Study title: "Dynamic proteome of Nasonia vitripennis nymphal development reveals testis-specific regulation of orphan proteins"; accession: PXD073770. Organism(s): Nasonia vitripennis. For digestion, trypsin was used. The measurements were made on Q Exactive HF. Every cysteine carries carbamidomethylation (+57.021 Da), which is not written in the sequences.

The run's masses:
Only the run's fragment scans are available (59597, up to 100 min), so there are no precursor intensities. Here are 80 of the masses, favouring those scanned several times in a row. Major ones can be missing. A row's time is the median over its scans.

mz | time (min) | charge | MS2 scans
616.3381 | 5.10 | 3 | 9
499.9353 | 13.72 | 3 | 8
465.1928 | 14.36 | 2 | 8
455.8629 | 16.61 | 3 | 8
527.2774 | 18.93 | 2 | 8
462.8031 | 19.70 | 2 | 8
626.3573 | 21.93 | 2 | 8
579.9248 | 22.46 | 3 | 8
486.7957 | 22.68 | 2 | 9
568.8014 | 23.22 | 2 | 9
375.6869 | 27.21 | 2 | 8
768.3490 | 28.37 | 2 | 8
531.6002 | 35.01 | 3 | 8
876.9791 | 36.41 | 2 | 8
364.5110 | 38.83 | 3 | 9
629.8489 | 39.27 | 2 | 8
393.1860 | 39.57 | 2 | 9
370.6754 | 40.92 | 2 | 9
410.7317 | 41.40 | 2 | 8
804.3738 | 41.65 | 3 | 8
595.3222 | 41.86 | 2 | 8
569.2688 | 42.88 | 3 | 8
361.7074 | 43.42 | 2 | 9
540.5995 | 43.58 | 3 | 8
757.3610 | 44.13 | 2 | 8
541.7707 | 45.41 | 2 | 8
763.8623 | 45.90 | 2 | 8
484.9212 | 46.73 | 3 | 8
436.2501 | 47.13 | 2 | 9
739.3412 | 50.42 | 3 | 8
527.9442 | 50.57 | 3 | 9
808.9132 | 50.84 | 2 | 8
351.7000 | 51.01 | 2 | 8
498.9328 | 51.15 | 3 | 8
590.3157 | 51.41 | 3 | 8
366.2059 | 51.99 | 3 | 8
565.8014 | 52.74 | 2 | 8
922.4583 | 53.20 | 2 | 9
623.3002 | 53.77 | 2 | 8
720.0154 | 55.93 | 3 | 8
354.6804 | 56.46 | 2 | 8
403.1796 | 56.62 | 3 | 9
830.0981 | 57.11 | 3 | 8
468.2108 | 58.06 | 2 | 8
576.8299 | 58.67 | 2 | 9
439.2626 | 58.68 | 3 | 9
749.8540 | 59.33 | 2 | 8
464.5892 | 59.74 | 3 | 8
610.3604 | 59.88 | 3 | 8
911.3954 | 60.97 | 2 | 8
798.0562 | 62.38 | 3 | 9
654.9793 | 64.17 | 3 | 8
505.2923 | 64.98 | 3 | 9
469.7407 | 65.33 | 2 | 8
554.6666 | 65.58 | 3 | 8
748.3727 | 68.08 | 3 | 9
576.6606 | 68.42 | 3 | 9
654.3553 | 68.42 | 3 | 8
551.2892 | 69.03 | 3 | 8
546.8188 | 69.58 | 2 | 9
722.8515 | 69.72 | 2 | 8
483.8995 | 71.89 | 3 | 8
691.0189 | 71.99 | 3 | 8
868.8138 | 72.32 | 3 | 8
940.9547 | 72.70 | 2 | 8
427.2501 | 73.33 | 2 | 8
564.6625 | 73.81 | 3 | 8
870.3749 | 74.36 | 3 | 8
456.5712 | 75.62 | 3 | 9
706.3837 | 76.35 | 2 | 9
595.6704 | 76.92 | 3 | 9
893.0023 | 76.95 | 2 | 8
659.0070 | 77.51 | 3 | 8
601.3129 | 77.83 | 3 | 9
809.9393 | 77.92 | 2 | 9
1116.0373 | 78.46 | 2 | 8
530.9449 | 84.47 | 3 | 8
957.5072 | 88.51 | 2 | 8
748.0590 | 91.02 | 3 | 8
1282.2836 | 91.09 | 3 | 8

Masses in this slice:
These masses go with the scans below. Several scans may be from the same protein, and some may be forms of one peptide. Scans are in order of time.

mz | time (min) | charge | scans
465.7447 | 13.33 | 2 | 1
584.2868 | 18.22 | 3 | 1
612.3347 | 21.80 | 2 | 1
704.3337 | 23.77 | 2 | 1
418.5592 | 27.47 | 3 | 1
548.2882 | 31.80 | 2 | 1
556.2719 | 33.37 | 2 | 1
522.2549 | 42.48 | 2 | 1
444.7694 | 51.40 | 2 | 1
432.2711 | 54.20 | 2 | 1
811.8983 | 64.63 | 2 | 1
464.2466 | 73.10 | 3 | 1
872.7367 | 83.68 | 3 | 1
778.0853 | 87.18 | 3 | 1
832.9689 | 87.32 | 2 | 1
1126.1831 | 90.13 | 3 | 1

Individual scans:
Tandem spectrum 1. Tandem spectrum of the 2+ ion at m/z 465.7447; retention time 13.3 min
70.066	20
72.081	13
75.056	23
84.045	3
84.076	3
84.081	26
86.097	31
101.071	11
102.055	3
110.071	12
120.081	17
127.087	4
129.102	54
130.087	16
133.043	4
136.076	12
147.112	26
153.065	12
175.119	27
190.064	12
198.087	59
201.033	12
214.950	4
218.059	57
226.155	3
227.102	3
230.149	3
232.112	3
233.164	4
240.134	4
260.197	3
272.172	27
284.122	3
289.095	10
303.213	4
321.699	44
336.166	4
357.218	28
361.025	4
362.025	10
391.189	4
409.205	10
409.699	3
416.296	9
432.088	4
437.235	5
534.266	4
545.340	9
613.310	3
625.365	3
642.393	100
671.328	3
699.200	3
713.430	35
Proposed peptide: GCAPELKR
Posterior probability: 99%
Protein: Uncharacterized protein (107980454, A0A7M7QVB9)
Peak labels: 70.066: imm(P); 84.045: imm(E-H2O); 84.081: imm(K-NH3); 86.097: imm(L/I); 102.055: imm(E); 133.043: imm(C(cam)); 175.119: y1+; 190.064: a2+; 218.059: b2+; 227.102: int PE; 289.095: b3+; 303.213: y2+; 321.699: y5++; 357.218: y6++; 416.296: y3+; 437.235: y7++; 545.340: y4+; 625.365: y5-NH3+; 642.393: y5+; 713.430: y6+

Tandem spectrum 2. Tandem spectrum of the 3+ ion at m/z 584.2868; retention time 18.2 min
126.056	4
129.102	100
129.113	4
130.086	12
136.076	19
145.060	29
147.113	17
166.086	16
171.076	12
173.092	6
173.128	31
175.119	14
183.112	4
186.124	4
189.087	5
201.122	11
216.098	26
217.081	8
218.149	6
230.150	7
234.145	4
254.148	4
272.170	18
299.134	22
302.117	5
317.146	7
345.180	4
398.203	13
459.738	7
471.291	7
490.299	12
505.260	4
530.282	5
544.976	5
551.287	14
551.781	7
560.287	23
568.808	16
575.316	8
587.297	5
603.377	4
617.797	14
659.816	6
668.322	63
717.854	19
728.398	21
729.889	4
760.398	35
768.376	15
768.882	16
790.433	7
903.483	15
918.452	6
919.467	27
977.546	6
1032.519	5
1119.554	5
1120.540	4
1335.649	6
Proposed peptide: SGATVTDSEGNEIKQSK
Posterior probability: 99%
Protein: Uncharacterized protein (107980454, A0A7M7QVB9)
Peak labels: 129.102: y1-H2O+; 130.086: y1-NH3+; 145.060: b2+; 147.113: y1+; 173.092: y3-NH3++; 173.128: int TV-CO; 183.112: int TV-H2O; 189.087: int TD-CO; 201.122: int TV; 216.098: b3+; 217.081: int TD; 234.145: y2+; 299.134: b4-H2O+; 317.146: b4+; 345.180: y3-NH3+; 398.203: b5-H2O+; 490.299: y4+; 551.287: y10-H2O++; 551.781: y10-NH3++; 560.287: y10++; 603.377: y5+; 617.797: y11++; 659.816: y12-NH3++; 668.322: y12++; 717.854: y13++; 768.376: y14++; 768.882: y14++ isotope; 903.483: y8+; 1032.519: y9+; 1119.554: y10+; 1335.649: y12+

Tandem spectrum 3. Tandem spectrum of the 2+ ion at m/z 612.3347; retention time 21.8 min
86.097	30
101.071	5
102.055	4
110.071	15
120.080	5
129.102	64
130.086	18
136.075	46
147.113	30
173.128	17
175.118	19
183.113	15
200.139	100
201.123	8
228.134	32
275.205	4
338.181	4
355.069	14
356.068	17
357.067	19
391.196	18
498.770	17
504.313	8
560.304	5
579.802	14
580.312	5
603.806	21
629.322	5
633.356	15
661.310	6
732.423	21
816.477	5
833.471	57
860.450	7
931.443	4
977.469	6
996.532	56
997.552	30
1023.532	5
Proposed peptide: NLYTVETQKK
Posterior probability: 99%
Protein: Uncharacterized protein (107980454, A0A7M7QVB9)
Peak labels: 86.097: imm(L/I); 101.071: imm(Q); 102.055: imm(E); 129.102: y1-H2O+; 130.086: y1-NH3+; 136.075: imm(Y); 147.113: y1+; 173.128: int TV-CO; 183.113: int TV-H2O; 200.139: a2+; 201.123: int TV; 228.134: b2+; 275.205: y2+; 391.196: b3+; 498.770: y8++; 504.313: y4+; 633.356: y5+; 732.423: y6+; 833.471: y7+; 931.443: b8-H2O+; 996.532: y8+

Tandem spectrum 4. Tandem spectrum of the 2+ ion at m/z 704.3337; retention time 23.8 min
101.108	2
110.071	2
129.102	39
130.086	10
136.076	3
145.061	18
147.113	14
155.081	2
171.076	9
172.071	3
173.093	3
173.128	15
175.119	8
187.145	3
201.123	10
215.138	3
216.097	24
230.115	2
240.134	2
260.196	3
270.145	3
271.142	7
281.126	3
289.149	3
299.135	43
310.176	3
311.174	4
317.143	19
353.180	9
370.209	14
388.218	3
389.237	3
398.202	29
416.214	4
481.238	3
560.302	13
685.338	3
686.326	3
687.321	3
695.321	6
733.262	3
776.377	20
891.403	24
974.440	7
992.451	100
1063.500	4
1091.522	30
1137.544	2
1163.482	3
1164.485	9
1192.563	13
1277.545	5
Against scan 2, this peptide measures about 343.19 Da lighter. Shared peaks include scan 2's b2+, b3+, b4+ and y1+. Shifted by that mass: that scan's y5+ to 260.196 (y2+ here), y8+ to 560.302 (y5+ here), y10+ to 776.377 (y7+ here), y12+ to 992.451 (y9+ here).
Proposed peptide: SGATVTDSEGNEIK
Posterior probability: 99%
Protein: Uncharacterized protein (107980454, A0A7M7QVB9)
Peak labels: 101.108: imm(K); 129.102: y1-H2O+; 130.086: y1-NH3+; 145.061: b2+; 147.113: y1+; 155.081: int AT-H2O; 172.071: int GN; 173.093: int AT; 173.128: int TV-CO; 201.123: int TV; 216.097: b3+; 230.115: int GAT; 260.196: y2+; 289.149: a4+; 299.135: b4-H2O+; 317.143: b4+; 388.218: a5+; 389.237: y3+; 398.202: b5-H2O+; 416.214: b5+; 560.302: y5+; 695.321: prec-H2O++; 776.377: y7+; 891.403: y8+; 974.440: y9-H2O+; 992.451: y9+; 1091.522: y10+; 1192.563: y11+

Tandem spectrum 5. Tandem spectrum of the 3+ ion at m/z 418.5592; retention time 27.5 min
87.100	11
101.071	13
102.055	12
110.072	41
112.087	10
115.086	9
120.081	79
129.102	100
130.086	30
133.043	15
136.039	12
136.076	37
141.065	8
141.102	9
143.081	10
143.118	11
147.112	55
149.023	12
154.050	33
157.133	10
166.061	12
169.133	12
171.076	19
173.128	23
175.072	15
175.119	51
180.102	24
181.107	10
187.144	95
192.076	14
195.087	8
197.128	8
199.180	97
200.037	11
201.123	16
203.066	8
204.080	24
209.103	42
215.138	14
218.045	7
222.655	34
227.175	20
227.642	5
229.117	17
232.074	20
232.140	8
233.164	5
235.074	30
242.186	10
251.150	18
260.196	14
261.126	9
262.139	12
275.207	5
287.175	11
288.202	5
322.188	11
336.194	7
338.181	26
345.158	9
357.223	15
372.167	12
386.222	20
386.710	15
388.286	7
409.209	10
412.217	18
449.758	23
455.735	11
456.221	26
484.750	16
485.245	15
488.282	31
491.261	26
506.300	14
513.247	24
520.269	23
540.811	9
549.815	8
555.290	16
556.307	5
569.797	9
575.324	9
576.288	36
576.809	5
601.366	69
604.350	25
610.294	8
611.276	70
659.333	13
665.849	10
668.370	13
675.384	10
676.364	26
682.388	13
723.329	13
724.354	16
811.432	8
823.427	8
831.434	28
Proposed peptide: TLAHYLVGHDK
Posterior probability: 99%
Protein: Uncharacterized protein (107980454, A0A7M7QVB9)
Peak labels: 110.072: imm(H); 129.102: y1-H2O+; 130.086: y1-NH3+; 136.076: imm(Y); 147.112: y1+; 187.144: a2+; 197.128: b2-H2O+; 215.138: b2+; 262.139: y2+; 322.188: int LAH; 372.167: int AHY; 456.221: y4+; 484.750: y8++; 520.269: y9++; 555.290: y5+; 576.809: y10++; 668.370: y6+; 831.434: y7+

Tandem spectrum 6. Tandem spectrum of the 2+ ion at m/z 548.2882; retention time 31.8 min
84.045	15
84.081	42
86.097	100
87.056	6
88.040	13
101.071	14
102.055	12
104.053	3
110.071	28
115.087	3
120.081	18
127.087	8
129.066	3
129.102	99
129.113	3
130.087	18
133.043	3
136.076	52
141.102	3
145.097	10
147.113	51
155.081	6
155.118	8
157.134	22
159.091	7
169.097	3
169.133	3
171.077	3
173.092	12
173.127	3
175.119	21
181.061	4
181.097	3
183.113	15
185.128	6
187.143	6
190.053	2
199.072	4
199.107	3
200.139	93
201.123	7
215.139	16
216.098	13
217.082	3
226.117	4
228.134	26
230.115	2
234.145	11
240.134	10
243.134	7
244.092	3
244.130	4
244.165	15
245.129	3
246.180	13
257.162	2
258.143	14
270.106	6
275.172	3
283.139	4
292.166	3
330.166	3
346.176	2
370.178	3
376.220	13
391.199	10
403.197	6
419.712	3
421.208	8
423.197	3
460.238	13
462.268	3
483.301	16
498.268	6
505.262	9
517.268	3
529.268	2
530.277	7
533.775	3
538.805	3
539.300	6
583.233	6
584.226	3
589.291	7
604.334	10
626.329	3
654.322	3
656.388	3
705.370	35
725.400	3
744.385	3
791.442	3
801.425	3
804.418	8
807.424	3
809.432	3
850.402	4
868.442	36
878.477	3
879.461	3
Compared with scan 3, this peptide measures about 128.09 Da lighter. Recurring here: that scan's b2+, b3+ and y1+. Shifted by that mass: that scan's y4+ to 376.220 (y3+ here), y5+ to 505.262 (y4+ here), y6+ to 604.334 (y5+ here), y8+ to 868.442 (y7+ here).
Proposed peptide: NLYTVETQK
Posterior probability: 99%
Protein: Uncharacterized protein (107980454, A0A7M7QVB9)
Peak labels: 84.045: imm(E-H2O); 84.081: imm(K-NH3); 86.097: imm(L/I); 87.056: a1+; 101.071: imm(Q); 102.055: imm(E); 129.102: y1-H2O+; 130.087: y1-NH3+; 136.076: imm(Y); 147.113: y1+; 173.127: int TV-CO; 183.113: int TV-H2O; 200.139: a2+; 201.123: int TV; 228.134: b2+; 230.115: int TQ; 244.130: y4-H2O++; 257.162: y2-H2O+; 258.143: y2-NH3+; 275.172: y2+; 330.166: int TVE; 376.220: y3+; 391.199: b3+; 505.262: y4+; 604.334: y5+; 868.442: y7+

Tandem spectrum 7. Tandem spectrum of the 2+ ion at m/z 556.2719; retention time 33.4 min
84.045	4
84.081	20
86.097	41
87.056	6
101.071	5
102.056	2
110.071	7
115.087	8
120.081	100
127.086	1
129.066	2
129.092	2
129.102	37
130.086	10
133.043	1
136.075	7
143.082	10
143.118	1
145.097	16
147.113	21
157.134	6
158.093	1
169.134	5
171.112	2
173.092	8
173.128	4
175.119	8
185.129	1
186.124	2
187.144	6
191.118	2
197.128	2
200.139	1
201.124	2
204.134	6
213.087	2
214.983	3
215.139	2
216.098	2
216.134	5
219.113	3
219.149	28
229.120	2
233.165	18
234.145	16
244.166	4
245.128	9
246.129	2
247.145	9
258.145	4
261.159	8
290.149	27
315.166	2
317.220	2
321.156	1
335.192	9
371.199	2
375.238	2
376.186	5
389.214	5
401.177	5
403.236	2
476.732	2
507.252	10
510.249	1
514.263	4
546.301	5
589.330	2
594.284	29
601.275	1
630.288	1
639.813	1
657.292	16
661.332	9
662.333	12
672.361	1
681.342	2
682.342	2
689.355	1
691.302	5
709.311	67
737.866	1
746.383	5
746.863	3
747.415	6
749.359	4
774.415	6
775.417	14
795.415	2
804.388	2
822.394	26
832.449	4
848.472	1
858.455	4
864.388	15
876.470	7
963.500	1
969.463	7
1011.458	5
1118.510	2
Proposed peptide: AAFLDSGSTSR
Posterior probability: 99%
Protein: Uncharacterized protein (107980454, A0A7M7QVB9)
Peak labels: 86.097: imm(L/I); 115.087: a2+; 120.081: imm(F); 143.082: b2+; 158.093: y1-NH3+; 175.119: y1+; 191.118: int AF-CO; 201.124: int LD-CO; 219.113: int AF; 229.120: int LD; 233.165: int FL-CO; 261.159: int FL; 290.149: b3+; 375.238: a4+; 376.186: int FLD; 403.236: b4+; 507.252: y5+; 594.284: y6+; 691.302: y7-H2O+; 709.311: y7+; 804.388: y8-H2O+; 822.394: y8+; 969.463: y9+
Probable second peptide in the scan: REDLFITSK, charge 2, m/z 554.80; its peaks: 147.113: y1+; 234.145: y2+; 335.192: y3+; 401.177: b3+; 514.263: b4+; 661.332: b5+; 774.415: b6+

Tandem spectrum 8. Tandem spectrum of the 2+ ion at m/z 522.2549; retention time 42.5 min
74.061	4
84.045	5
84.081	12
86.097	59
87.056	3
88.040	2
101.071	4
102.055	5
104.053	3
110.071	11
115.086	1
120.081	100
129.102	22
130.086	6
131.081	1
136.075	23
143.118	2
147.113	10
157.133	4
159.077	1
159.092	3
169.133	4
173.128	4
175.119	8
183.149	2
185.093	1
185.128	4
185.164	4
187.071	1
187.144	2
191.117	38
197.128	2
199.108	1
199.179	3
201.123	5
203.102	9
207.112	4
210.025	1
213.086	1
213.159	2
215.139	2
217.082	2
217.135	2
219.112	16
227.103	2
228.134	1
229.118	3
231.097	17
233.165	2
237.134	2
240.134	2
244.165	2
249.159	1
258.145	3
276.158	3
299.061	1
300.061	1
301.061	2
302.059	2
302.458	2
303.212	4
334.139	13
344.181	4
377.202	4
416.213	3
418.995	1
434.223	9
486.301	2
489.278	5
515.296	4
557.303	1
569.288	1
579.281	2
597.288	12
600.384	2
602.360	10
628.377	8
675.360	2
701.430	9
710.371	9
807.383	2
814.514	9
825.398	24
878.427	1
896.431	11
Proposed peptide: FADLYGTEK
Posterior probability: 99%
Protein: Uncharacterized protein (107980454, A0A7M7QVB9)
Peak labels: 74.061: imm(T); 84.045: imm(E-H2O); 84.081: imm(K-NH3); 86.097: imm(L/I); 88.040: imm(D); 102.055: imm(E); 120.081: imm(F); 129.102: y1-H2O+; 130.086: y1-NH3+; 131.081: int GT-CO; 136.075: imm(Y); 147.113: y1+; 159.077: int GT; 187.071: int AD; 191.117: a2+; 201.123: int DL-CO; 203.102: int TE-CO; 213.086: int TE-H2O; 219.112: b2+; 229.118: int DL; 231.097: int TE; 258.145: y2-H2O+; 276.158: y2+; 334.139: b3+; 377.202: y3+; 416.213: y4-H2O+; 434.223: y4+; 579.281: y5-H2O+; 597.288: y5+; 710.371: y6+; 807.383: y7-H2O+; 825.398: y7+; 878.427: y8-H2O+; 896.431: y8+

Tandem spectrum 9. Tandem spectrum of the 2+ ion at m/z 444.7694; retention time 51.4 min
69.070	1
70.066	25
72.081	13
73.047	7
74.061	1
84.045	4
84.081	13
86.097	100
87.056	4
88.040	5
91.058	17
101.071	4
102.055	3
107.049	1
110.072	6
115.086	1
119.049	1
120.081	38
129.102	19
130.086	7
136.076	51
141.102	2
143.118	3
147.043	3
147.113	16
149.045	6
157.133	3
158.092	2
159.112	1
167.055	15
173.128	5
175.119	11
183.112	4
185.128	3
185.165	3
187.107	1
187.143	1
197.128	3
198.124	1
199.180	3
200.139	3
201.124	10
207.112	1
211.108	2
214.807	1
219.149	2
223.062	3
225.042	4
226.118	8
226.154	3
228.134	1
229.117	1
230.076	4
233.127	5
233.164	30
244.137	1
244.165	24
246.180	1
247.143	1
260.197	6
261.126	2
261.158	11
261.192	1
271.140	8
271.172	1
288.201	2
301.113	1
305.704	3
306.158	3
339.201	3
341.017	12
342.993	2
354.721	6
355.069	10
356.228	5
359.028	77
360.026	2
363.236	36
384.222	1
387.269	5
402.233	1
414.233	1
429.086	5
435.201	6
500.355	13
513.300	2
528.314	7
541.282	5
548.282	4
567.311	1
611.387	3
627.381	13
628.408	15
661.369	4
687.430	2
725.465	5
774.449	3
Proposed peptide: YPQLVIR
Posterior probability: 99%
Protein: Uncharacterized protein (107980454, A0A7M7QVB9)
Peak labels: 70.066: imm(P); 72.081: imm(V); 84.045: imm(Q-NH3); 86.097: imm(L/I); 101.071: imm(Q); 136.076: imm(Y); 158.092: y1-NH3+; 175.119: y1+; 233.127: a2+; 261.126: b2+; 271.172: y2-NH3+; 288.201: y2+; 339.201: int PQL; 354.721: y6-NH3++; 363.236: y6++; 387.269: y3+; 500.355: y4+; 611.387: y5-NH3+; 628.408: y5+; 725.465: y6+

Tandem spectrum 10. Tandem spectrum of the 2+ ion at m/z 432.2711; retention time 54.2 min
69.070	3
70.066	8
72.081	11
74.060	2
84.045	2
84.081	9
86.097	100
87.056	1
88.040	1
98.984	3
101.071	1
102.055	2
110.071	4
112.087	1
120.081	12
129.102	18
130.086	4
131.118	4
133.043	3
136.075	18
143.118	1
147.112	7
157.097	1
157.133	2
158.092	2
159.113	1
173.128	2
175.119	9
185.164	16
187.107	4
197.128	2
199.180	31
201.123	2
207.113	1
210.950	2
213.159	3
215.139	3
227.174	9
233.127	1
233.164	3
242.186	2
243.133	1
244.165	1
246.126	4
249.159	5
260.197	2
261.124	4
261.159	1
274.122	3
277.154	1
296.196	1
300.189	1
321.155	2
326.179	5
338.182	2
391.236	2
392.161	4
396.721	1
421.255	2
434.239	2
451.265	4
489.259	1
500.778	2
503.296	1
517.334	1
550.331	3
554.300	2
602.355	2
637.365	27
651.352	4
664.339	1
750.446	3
Proposed peptide: ILSVLYR
Posterior probability: 99%
Protein: Uncharacterized protein (107980454, A0A7M7QVB9)
Peak labels: 72.081: imm(V); 86.097: imm(L/I); 112.087: imm(R-NH3); 136.075: imm(Y); 158.092: y1-NH3+; 159.113: int SV-CO; 173.128: int LS-CO; 175.119: y1+; 185.164: int VL-CO; 187.107: int SV; 199.180: a2+; 201.123: int LS; 213.159: int VL; 227.174: b2+; 249.159: int LY-CO; 277.154: int LY; 296.196: b3-H2O+; 300.189: int LSV; 321.155: y2-NH3+; 338.182: y2+; 434.239: y3-NH3+; 451.265: y3+; 550.331: y4+; 637.365: y5+; 750.446: y6+

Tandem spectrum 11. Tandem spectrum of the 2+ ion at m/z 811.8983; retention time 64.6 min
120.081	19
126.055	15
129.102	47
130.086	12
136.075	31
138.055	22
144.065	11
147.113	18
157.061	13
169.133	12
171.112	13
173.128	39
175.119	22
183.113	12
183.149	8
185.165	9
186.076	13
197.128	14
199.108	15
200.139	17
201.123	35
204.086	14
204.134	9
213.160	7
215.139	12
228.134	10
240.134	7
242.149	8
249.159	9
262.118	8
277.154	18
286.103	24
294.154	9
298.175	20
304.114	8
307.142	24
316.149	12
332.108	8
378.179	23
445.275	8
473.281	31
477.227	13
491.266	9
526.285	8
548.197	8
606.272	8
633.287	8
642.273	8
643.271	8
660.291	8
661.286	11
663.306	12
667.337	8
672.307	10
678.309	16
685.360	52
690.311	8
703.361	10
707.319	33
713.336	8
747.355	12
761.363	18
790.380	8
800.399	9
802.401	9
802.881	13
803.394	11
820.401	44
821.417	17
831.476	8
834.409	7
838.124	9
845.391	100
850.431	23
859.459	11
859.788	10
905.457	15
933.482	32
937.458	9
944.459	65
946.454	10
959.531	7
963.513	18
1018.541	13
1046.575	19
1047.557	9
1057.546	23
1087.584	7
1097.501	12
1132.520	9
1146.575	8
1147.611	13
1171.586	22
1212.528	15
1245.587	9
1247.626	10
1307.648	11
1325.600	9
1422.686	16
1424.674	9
Proposed peptide: SLDCTLILTEGDSAK
Posterior probability: 99%
Protein: DNA topoisomerase 2 (A0A7M7QZ82)
Peak labels: 129.102: y1-H2O+; 130.086: y1-NH3+; 147.113: y1+; 173.128: a2+; 183.113: b2-H2O+; 200.139: y2-H2O+; 201.123: b2+; 316.149: b3+; 477.227: y5+; 606.272: y6+; 672.307: b6-H2O+; 690.311: b6+; 707.319: y7+; 802.401: y8-H2O+; 803.394: b7+; 820.401: y8+; 933.482: y9+; 1046.575: y10+; 1146.575: b10+; 1147.611: y11+; 1307.648: y12+; 1422.686: y13+

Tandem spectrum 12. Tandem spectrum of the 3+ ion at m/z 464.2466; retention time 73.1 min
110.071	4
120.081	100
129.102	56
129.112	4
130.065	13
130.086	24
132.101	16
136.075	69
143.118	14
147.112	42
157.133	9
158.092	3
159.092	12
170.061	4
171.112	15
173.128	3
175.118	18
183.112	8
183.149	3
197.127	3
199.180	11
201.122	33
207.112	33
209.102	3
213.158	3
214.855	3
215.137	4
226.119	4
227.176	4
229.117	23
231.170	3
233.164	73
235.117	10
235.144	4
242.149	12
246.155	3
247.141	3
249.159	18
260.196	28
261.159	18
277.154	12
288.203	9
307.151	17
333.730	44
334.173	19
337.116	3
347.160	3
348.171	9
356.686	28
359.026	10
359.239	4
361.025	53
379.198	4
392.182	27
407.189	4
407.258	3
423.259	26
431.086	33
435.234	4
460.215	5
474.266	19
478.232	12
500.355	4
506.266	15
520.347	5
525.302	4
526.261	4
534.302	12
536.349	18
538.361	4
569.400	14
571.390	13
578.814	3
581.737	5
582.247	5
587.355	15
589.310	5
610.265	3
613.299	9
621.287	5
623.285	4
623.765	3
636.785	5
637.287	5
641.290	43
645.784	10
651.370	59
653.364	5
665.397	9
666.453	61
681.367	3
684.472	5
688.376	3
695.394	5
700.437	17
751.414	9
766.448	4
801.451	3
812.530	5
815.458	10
Proposed peptide: SFKDYVDLYIK
Posterior probability: 99%
Protein: DNA topoisomerase 2 (A0A7M7QZ82)
Peak labels: 120.081: imm(F); 129.102: y1-H2O+; 130.086: y1-NH3+; 136.075: imm(Y); 147.112: y1+; 207.112: a2+; 260.196: y2+; 392.182: int DLY; 407.189: int KDY; 423.259: y3+; 435.234: y10+++; 460.215: b4-H2O+; 478.232: b4+; 578.814: y9++; 613.299: a5+; 623.285: b5-H2O+; 641.290: b5+; 651.370: y5+
Probable second peptide in the scan: LDLIDIAR, charge 2, m/z 464.78; its peaks: 175.118: y1+; 229.117: b2+; 246.155: y2+; 359.239: y3+; 474.266: y4+; 700.437: y6+; 815.458: y7+

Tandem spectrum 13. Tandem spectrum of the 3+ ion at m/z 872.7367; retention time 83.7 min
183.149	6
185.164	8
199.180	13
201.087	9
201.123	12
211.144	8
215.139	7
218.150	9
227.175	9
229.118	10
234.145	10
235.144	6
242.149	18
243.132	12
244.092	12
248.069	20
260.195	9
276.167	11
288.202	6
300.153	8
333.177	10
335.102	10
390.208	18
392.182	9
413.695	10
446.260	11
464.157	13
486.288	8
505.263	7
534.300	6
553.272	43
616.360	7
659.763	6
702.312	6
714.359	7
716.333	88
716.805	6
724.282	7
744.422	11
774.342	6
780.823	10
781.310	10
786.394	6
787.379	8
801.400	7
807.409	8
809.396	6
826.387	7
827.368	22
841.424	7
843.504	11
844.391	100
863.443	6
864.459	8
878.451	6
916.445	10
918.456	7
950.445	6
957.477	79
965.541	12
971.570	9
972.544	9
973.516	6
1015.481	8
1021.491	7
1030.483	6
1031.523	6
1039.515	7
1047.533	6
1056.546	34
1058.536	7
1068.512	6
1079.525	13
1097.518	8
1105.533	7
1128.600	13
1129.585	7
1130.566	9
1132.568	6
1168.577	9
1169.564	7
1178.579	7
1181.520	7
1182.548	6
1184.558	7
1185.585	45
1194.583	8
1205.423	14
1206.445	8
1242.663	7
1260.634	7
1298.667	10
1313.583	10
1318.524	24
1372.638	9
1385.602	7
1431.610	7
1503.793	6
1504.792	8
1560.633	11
Proposed peptide: SCSFYDSKDDLLEVLQYYNTR
Posterior probability: 99%
Protein: Uncharacterized protein (107980454, A0A7M7QVB9)
Peak labels: 199.180: int LL-CO; 201.123: int DL-CO; 215.139: int LE-CO; 227.175: int LL; 229.118: int DL; 242.149: int LQ; 243.132: int LE; 248.069: b2+; 276.167: y2+; 335.102: b3+; 390.208: y3+; 413.695: y6-H2O++; 464.157: b4-H2O+; 553.272: y4+; 659.763: b11++; 716.333: y5+; 780.823: b13++; 826.387: y6-H2O+; 827.368: y6-NH3+; 844.391: y6+; 957.477: y7+; 1039.515: y8-NH3+; 1056.546: y8+; 1168.577: y9-NH3+; 1185.585: y9+; 1205.423: b10+; 1298.667: y10+; 1318.524: b11+; 1431.610: b12+; 1560.633: b13+

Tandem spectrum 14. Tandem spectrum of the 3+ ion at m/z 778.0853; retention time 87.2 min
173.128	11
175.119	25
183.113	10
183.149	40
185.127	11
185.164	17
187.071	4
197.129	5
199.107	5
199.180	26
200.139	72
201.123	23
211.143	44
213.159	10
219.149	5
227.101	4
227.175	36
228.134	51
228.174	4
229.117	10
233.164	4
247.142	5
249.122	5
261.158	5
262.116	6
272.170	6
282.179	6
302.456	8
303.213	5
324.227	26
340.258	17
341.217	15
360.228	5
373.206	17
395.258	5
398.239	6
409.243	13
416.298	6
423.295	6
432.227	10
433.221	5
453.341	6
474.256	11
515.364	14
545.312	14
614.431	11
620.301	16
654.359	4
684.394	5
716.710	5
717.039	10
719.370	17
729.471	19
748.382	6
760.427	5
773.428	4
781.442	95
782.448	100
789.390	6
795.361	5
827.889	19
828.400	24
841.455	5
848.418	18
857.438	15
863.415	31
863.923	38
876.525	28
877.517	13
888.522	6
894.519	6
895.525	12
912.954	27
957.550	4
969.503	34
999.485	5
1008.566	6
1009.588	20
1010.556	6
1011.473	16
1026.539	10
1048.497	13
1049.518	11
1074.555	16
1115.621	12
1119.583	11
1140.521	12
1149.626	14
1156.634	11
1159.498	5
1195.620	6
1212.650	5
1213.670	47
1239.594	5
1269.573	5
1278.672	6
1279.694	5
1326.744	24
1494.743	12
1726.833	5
Proposed peptide: ALPLLVACSEECIFDVVLKR
Posterior probability: 99%
Protein: Uncharacterized protein (107980454, A0A7M7QVB9)
Peak labels: 175.119: y1+; 185.127: b2+; 200.139: y3-NH3++; 282.179: b3+; 303.213: y2+; 324.227: int LPL; 395.258: b4+; 416.298: y3+; 423.295: int PLLV; 515.364: y4+; 614.431: y5+; 654.359: int PLLVAC; 716.710: y18+++; 717.039: y18+++ isotope; 729.471: y6+; 827.889: y13++; 863.415: y14++; 863.923: y14++ isotope; 876.525: y7+; 912.954: y15++; 969.503: y16++; 1074.555: y18++; 1149.626: y9+; 1278.672: y10+; 1494.743: y12+
Probable second peptide in the scan: NILGFNIPPLTPEK, charge 2, m/z 776.94; its peaks: 228.134: b2+; 341.217: b3+; 373.206: y3+; 398.239: b4+; 474.256: y4+; 781.442: y7+; 894.519: y8+; 1008.566: y9+; 1212.650: y11+

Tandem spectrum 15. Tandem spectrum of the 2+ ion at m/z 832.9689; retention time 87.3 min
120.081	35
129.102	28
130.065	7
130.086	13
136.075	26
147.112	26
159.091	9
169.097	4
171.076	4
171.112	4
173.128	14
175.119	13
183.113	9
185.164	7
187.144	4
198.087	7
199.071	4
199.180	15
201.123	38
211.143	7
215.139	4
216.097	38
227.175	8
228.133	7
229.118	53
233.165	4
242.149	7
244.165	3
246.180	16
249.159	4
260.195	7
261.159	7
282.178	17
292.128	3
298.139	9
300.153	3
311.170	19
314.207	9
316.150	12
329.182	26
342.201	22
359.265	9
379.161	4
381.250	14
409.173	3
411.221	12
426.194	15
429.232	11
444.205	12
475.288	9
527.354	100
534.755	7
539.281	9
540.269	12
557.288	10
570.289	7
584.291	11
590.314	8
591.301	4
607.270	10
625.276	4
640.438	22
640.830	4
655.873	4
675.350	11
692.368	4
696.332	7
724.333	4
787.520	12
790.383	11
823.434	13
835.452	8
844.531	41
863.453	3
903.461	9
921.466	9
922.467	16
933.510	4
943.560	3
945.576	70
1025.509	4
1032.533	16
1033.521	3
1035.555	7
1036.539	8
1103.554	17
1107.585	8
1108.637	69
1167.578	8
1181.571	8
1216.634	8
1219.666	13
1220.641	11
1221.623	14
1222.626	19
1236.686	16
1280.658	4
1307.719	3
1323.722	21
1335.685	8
Proposed peptide: IDLSQYTGFLPALVK
Posterior probability: 99%
Protein: Uncharacterized protein (107980454, A0A7M7QVB9)
Peak labels: 120.081: imm(F); 129.102: y1-H2O+; 130.086: y1-NH3+; 136.075: imm(Y); 147.112: y1+; 169.097: int PA; 198.087: int SQ-H2O; 201.123: a2+; 211.143: int LP; 216.097: int SQ; 229.118: b2+; 233.165: int FL-CO; 246.180: y2+; 261.159: int FL; 282.178: int LPA; 292.128: int QY; 298.139: int DLS-H2O; 311.170: int LSQ-H2O; 314.207: a3+; 316.150: int DLS; 329.182: int LSQ; 342.201: b3+; 359.265: y3+; 379.161: int SQY; 381.250: int PALV; 411.221: b4-H2O+; 429.232: b4+; 444.205: int DLSQ; 527.354: y5+; 539.281: b5-H2O+; 540.269: b5-NH3+; 557.288: b5+; 640.438: y6+; 844.531: y8+; 945.576: y9+; 1108.637: y10+; 1219.666: y11-NH3+; 1236.686: y11+; 1323.722: y12+
Probable second peptide in the scan: TPGLNRQEDGVLIAEIDLNLCR, charge 3, m/z 832.77; its peaks: 175.119: y1+; 790.383: y6+; 1103.554: y9+; 1167.578: b11+; 1216.634: y10+; 1280.658: b12+

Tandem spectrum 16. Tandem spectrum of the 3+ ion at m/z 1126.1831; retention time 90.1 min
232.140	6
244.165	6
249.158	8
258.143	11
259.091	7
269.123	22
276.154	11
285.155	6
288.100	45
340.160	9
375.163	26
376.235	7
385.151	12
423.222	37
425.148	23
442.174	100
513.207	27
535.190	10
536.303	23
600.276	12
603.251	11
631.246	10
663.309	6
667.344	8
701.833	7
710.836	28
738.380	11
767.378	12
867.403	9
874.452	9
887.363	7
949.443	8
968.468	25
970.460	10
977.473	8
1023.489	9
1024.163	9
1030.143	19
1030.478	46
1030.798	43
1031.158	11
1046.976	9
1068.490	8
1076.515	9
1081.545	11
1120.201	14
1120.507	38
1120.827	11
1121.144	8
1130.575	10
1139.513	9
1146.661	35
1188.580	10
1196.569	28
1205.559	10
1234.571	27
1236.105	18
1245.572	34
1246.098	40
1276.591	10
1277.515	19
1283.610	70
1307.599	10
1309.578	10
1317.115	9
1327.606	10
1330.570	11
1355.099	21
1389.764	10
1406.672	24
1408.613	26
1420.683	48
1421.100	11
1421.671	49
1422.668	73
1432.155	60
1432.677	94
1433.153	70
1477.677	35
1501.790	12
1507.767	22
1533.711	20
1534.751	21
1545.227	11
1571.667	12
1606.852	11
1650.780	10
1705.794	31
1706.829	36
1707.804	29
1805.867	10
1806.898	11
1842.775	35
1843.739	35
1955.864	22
Proposed peptide: none found

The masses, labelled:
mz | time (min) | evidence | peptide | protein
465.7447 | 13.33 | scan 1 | GCAPELKR | Uncharacterized protein (A0A7M7QVB9)
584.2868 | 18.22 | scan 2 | SGATVTDSEGNEIKQSK | Uncharacterized protein (A0A7M7QVB9)
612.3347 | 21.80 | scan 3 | NLYTVETQKK | Uncharacterized protein (A0A7M7QVB9)
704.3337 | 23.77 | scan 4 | SGATVTDSEGNEIK | Uncharacterized protein (A0A7M7QVB9)
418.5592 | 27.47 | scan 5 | TLAHYLVGHDK | Uncharacterized protein (A0A7M7QVB9)
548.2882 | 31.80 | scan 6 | NLYTVETQK | Uncharacterized protein (A0A7M7QVB9)
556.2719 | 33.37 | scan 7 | AAFLDSGSTSR | Uncharacterized protein (A0A7M7QVB9)
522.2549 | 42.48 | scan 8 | FADLYGTEK | Uncharacterized protein (A0A7M7QVB9)
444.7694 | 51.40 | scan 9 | YPQLVIR | Uncharacterized protein (A0A7M7QVB9)
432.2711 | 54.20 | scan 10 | ILSVLYR | Uncharacterized protein (A0A7M7QVB9)
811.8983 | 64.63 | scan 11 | SLDCTLILTEGDSAK | DNA topoisomerase 2 (A0A7M7QZ82)
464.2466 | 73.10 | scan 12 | SFKDYVDLYIK | DNA topoisomerase 2 (A0A7M7QZ82)
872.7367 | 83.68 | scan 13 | SCSFYDSKDDLLEVLQYYNTR | Uncharacterized protein (A0A7M7QVB9)
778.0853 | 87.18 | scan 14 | ALPLLVACSEECIFDVVLKR | Uncharacterized protein (A0A7M7QVB9)
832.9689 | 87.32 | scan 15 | IDLSQYTGFLPALVK | Uncharacterized protein (A0A7M7QVB9)
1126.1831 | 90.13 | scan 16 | unassigned | -

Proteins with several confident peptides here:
- Scans 1, 2, 3, 4, 5, 6, 7, 8, 9, 10, 13, 14 and 15: 13 peptides of Uncharacterized protein (107980454, A0A7M7QVB9). These scans cover residues 40-50, 126-136, 145-173, 181-187, 189-195, 216-230, 418-438, 544-551, 596-605 and 610-626 of its 1223 residues.
- Scans 11 and 12: 2 peptides of DNA topoisomerase 2 (A0A7M7QZ82). These scans cover residues 289-299 and 475-489 of its 1545 residues.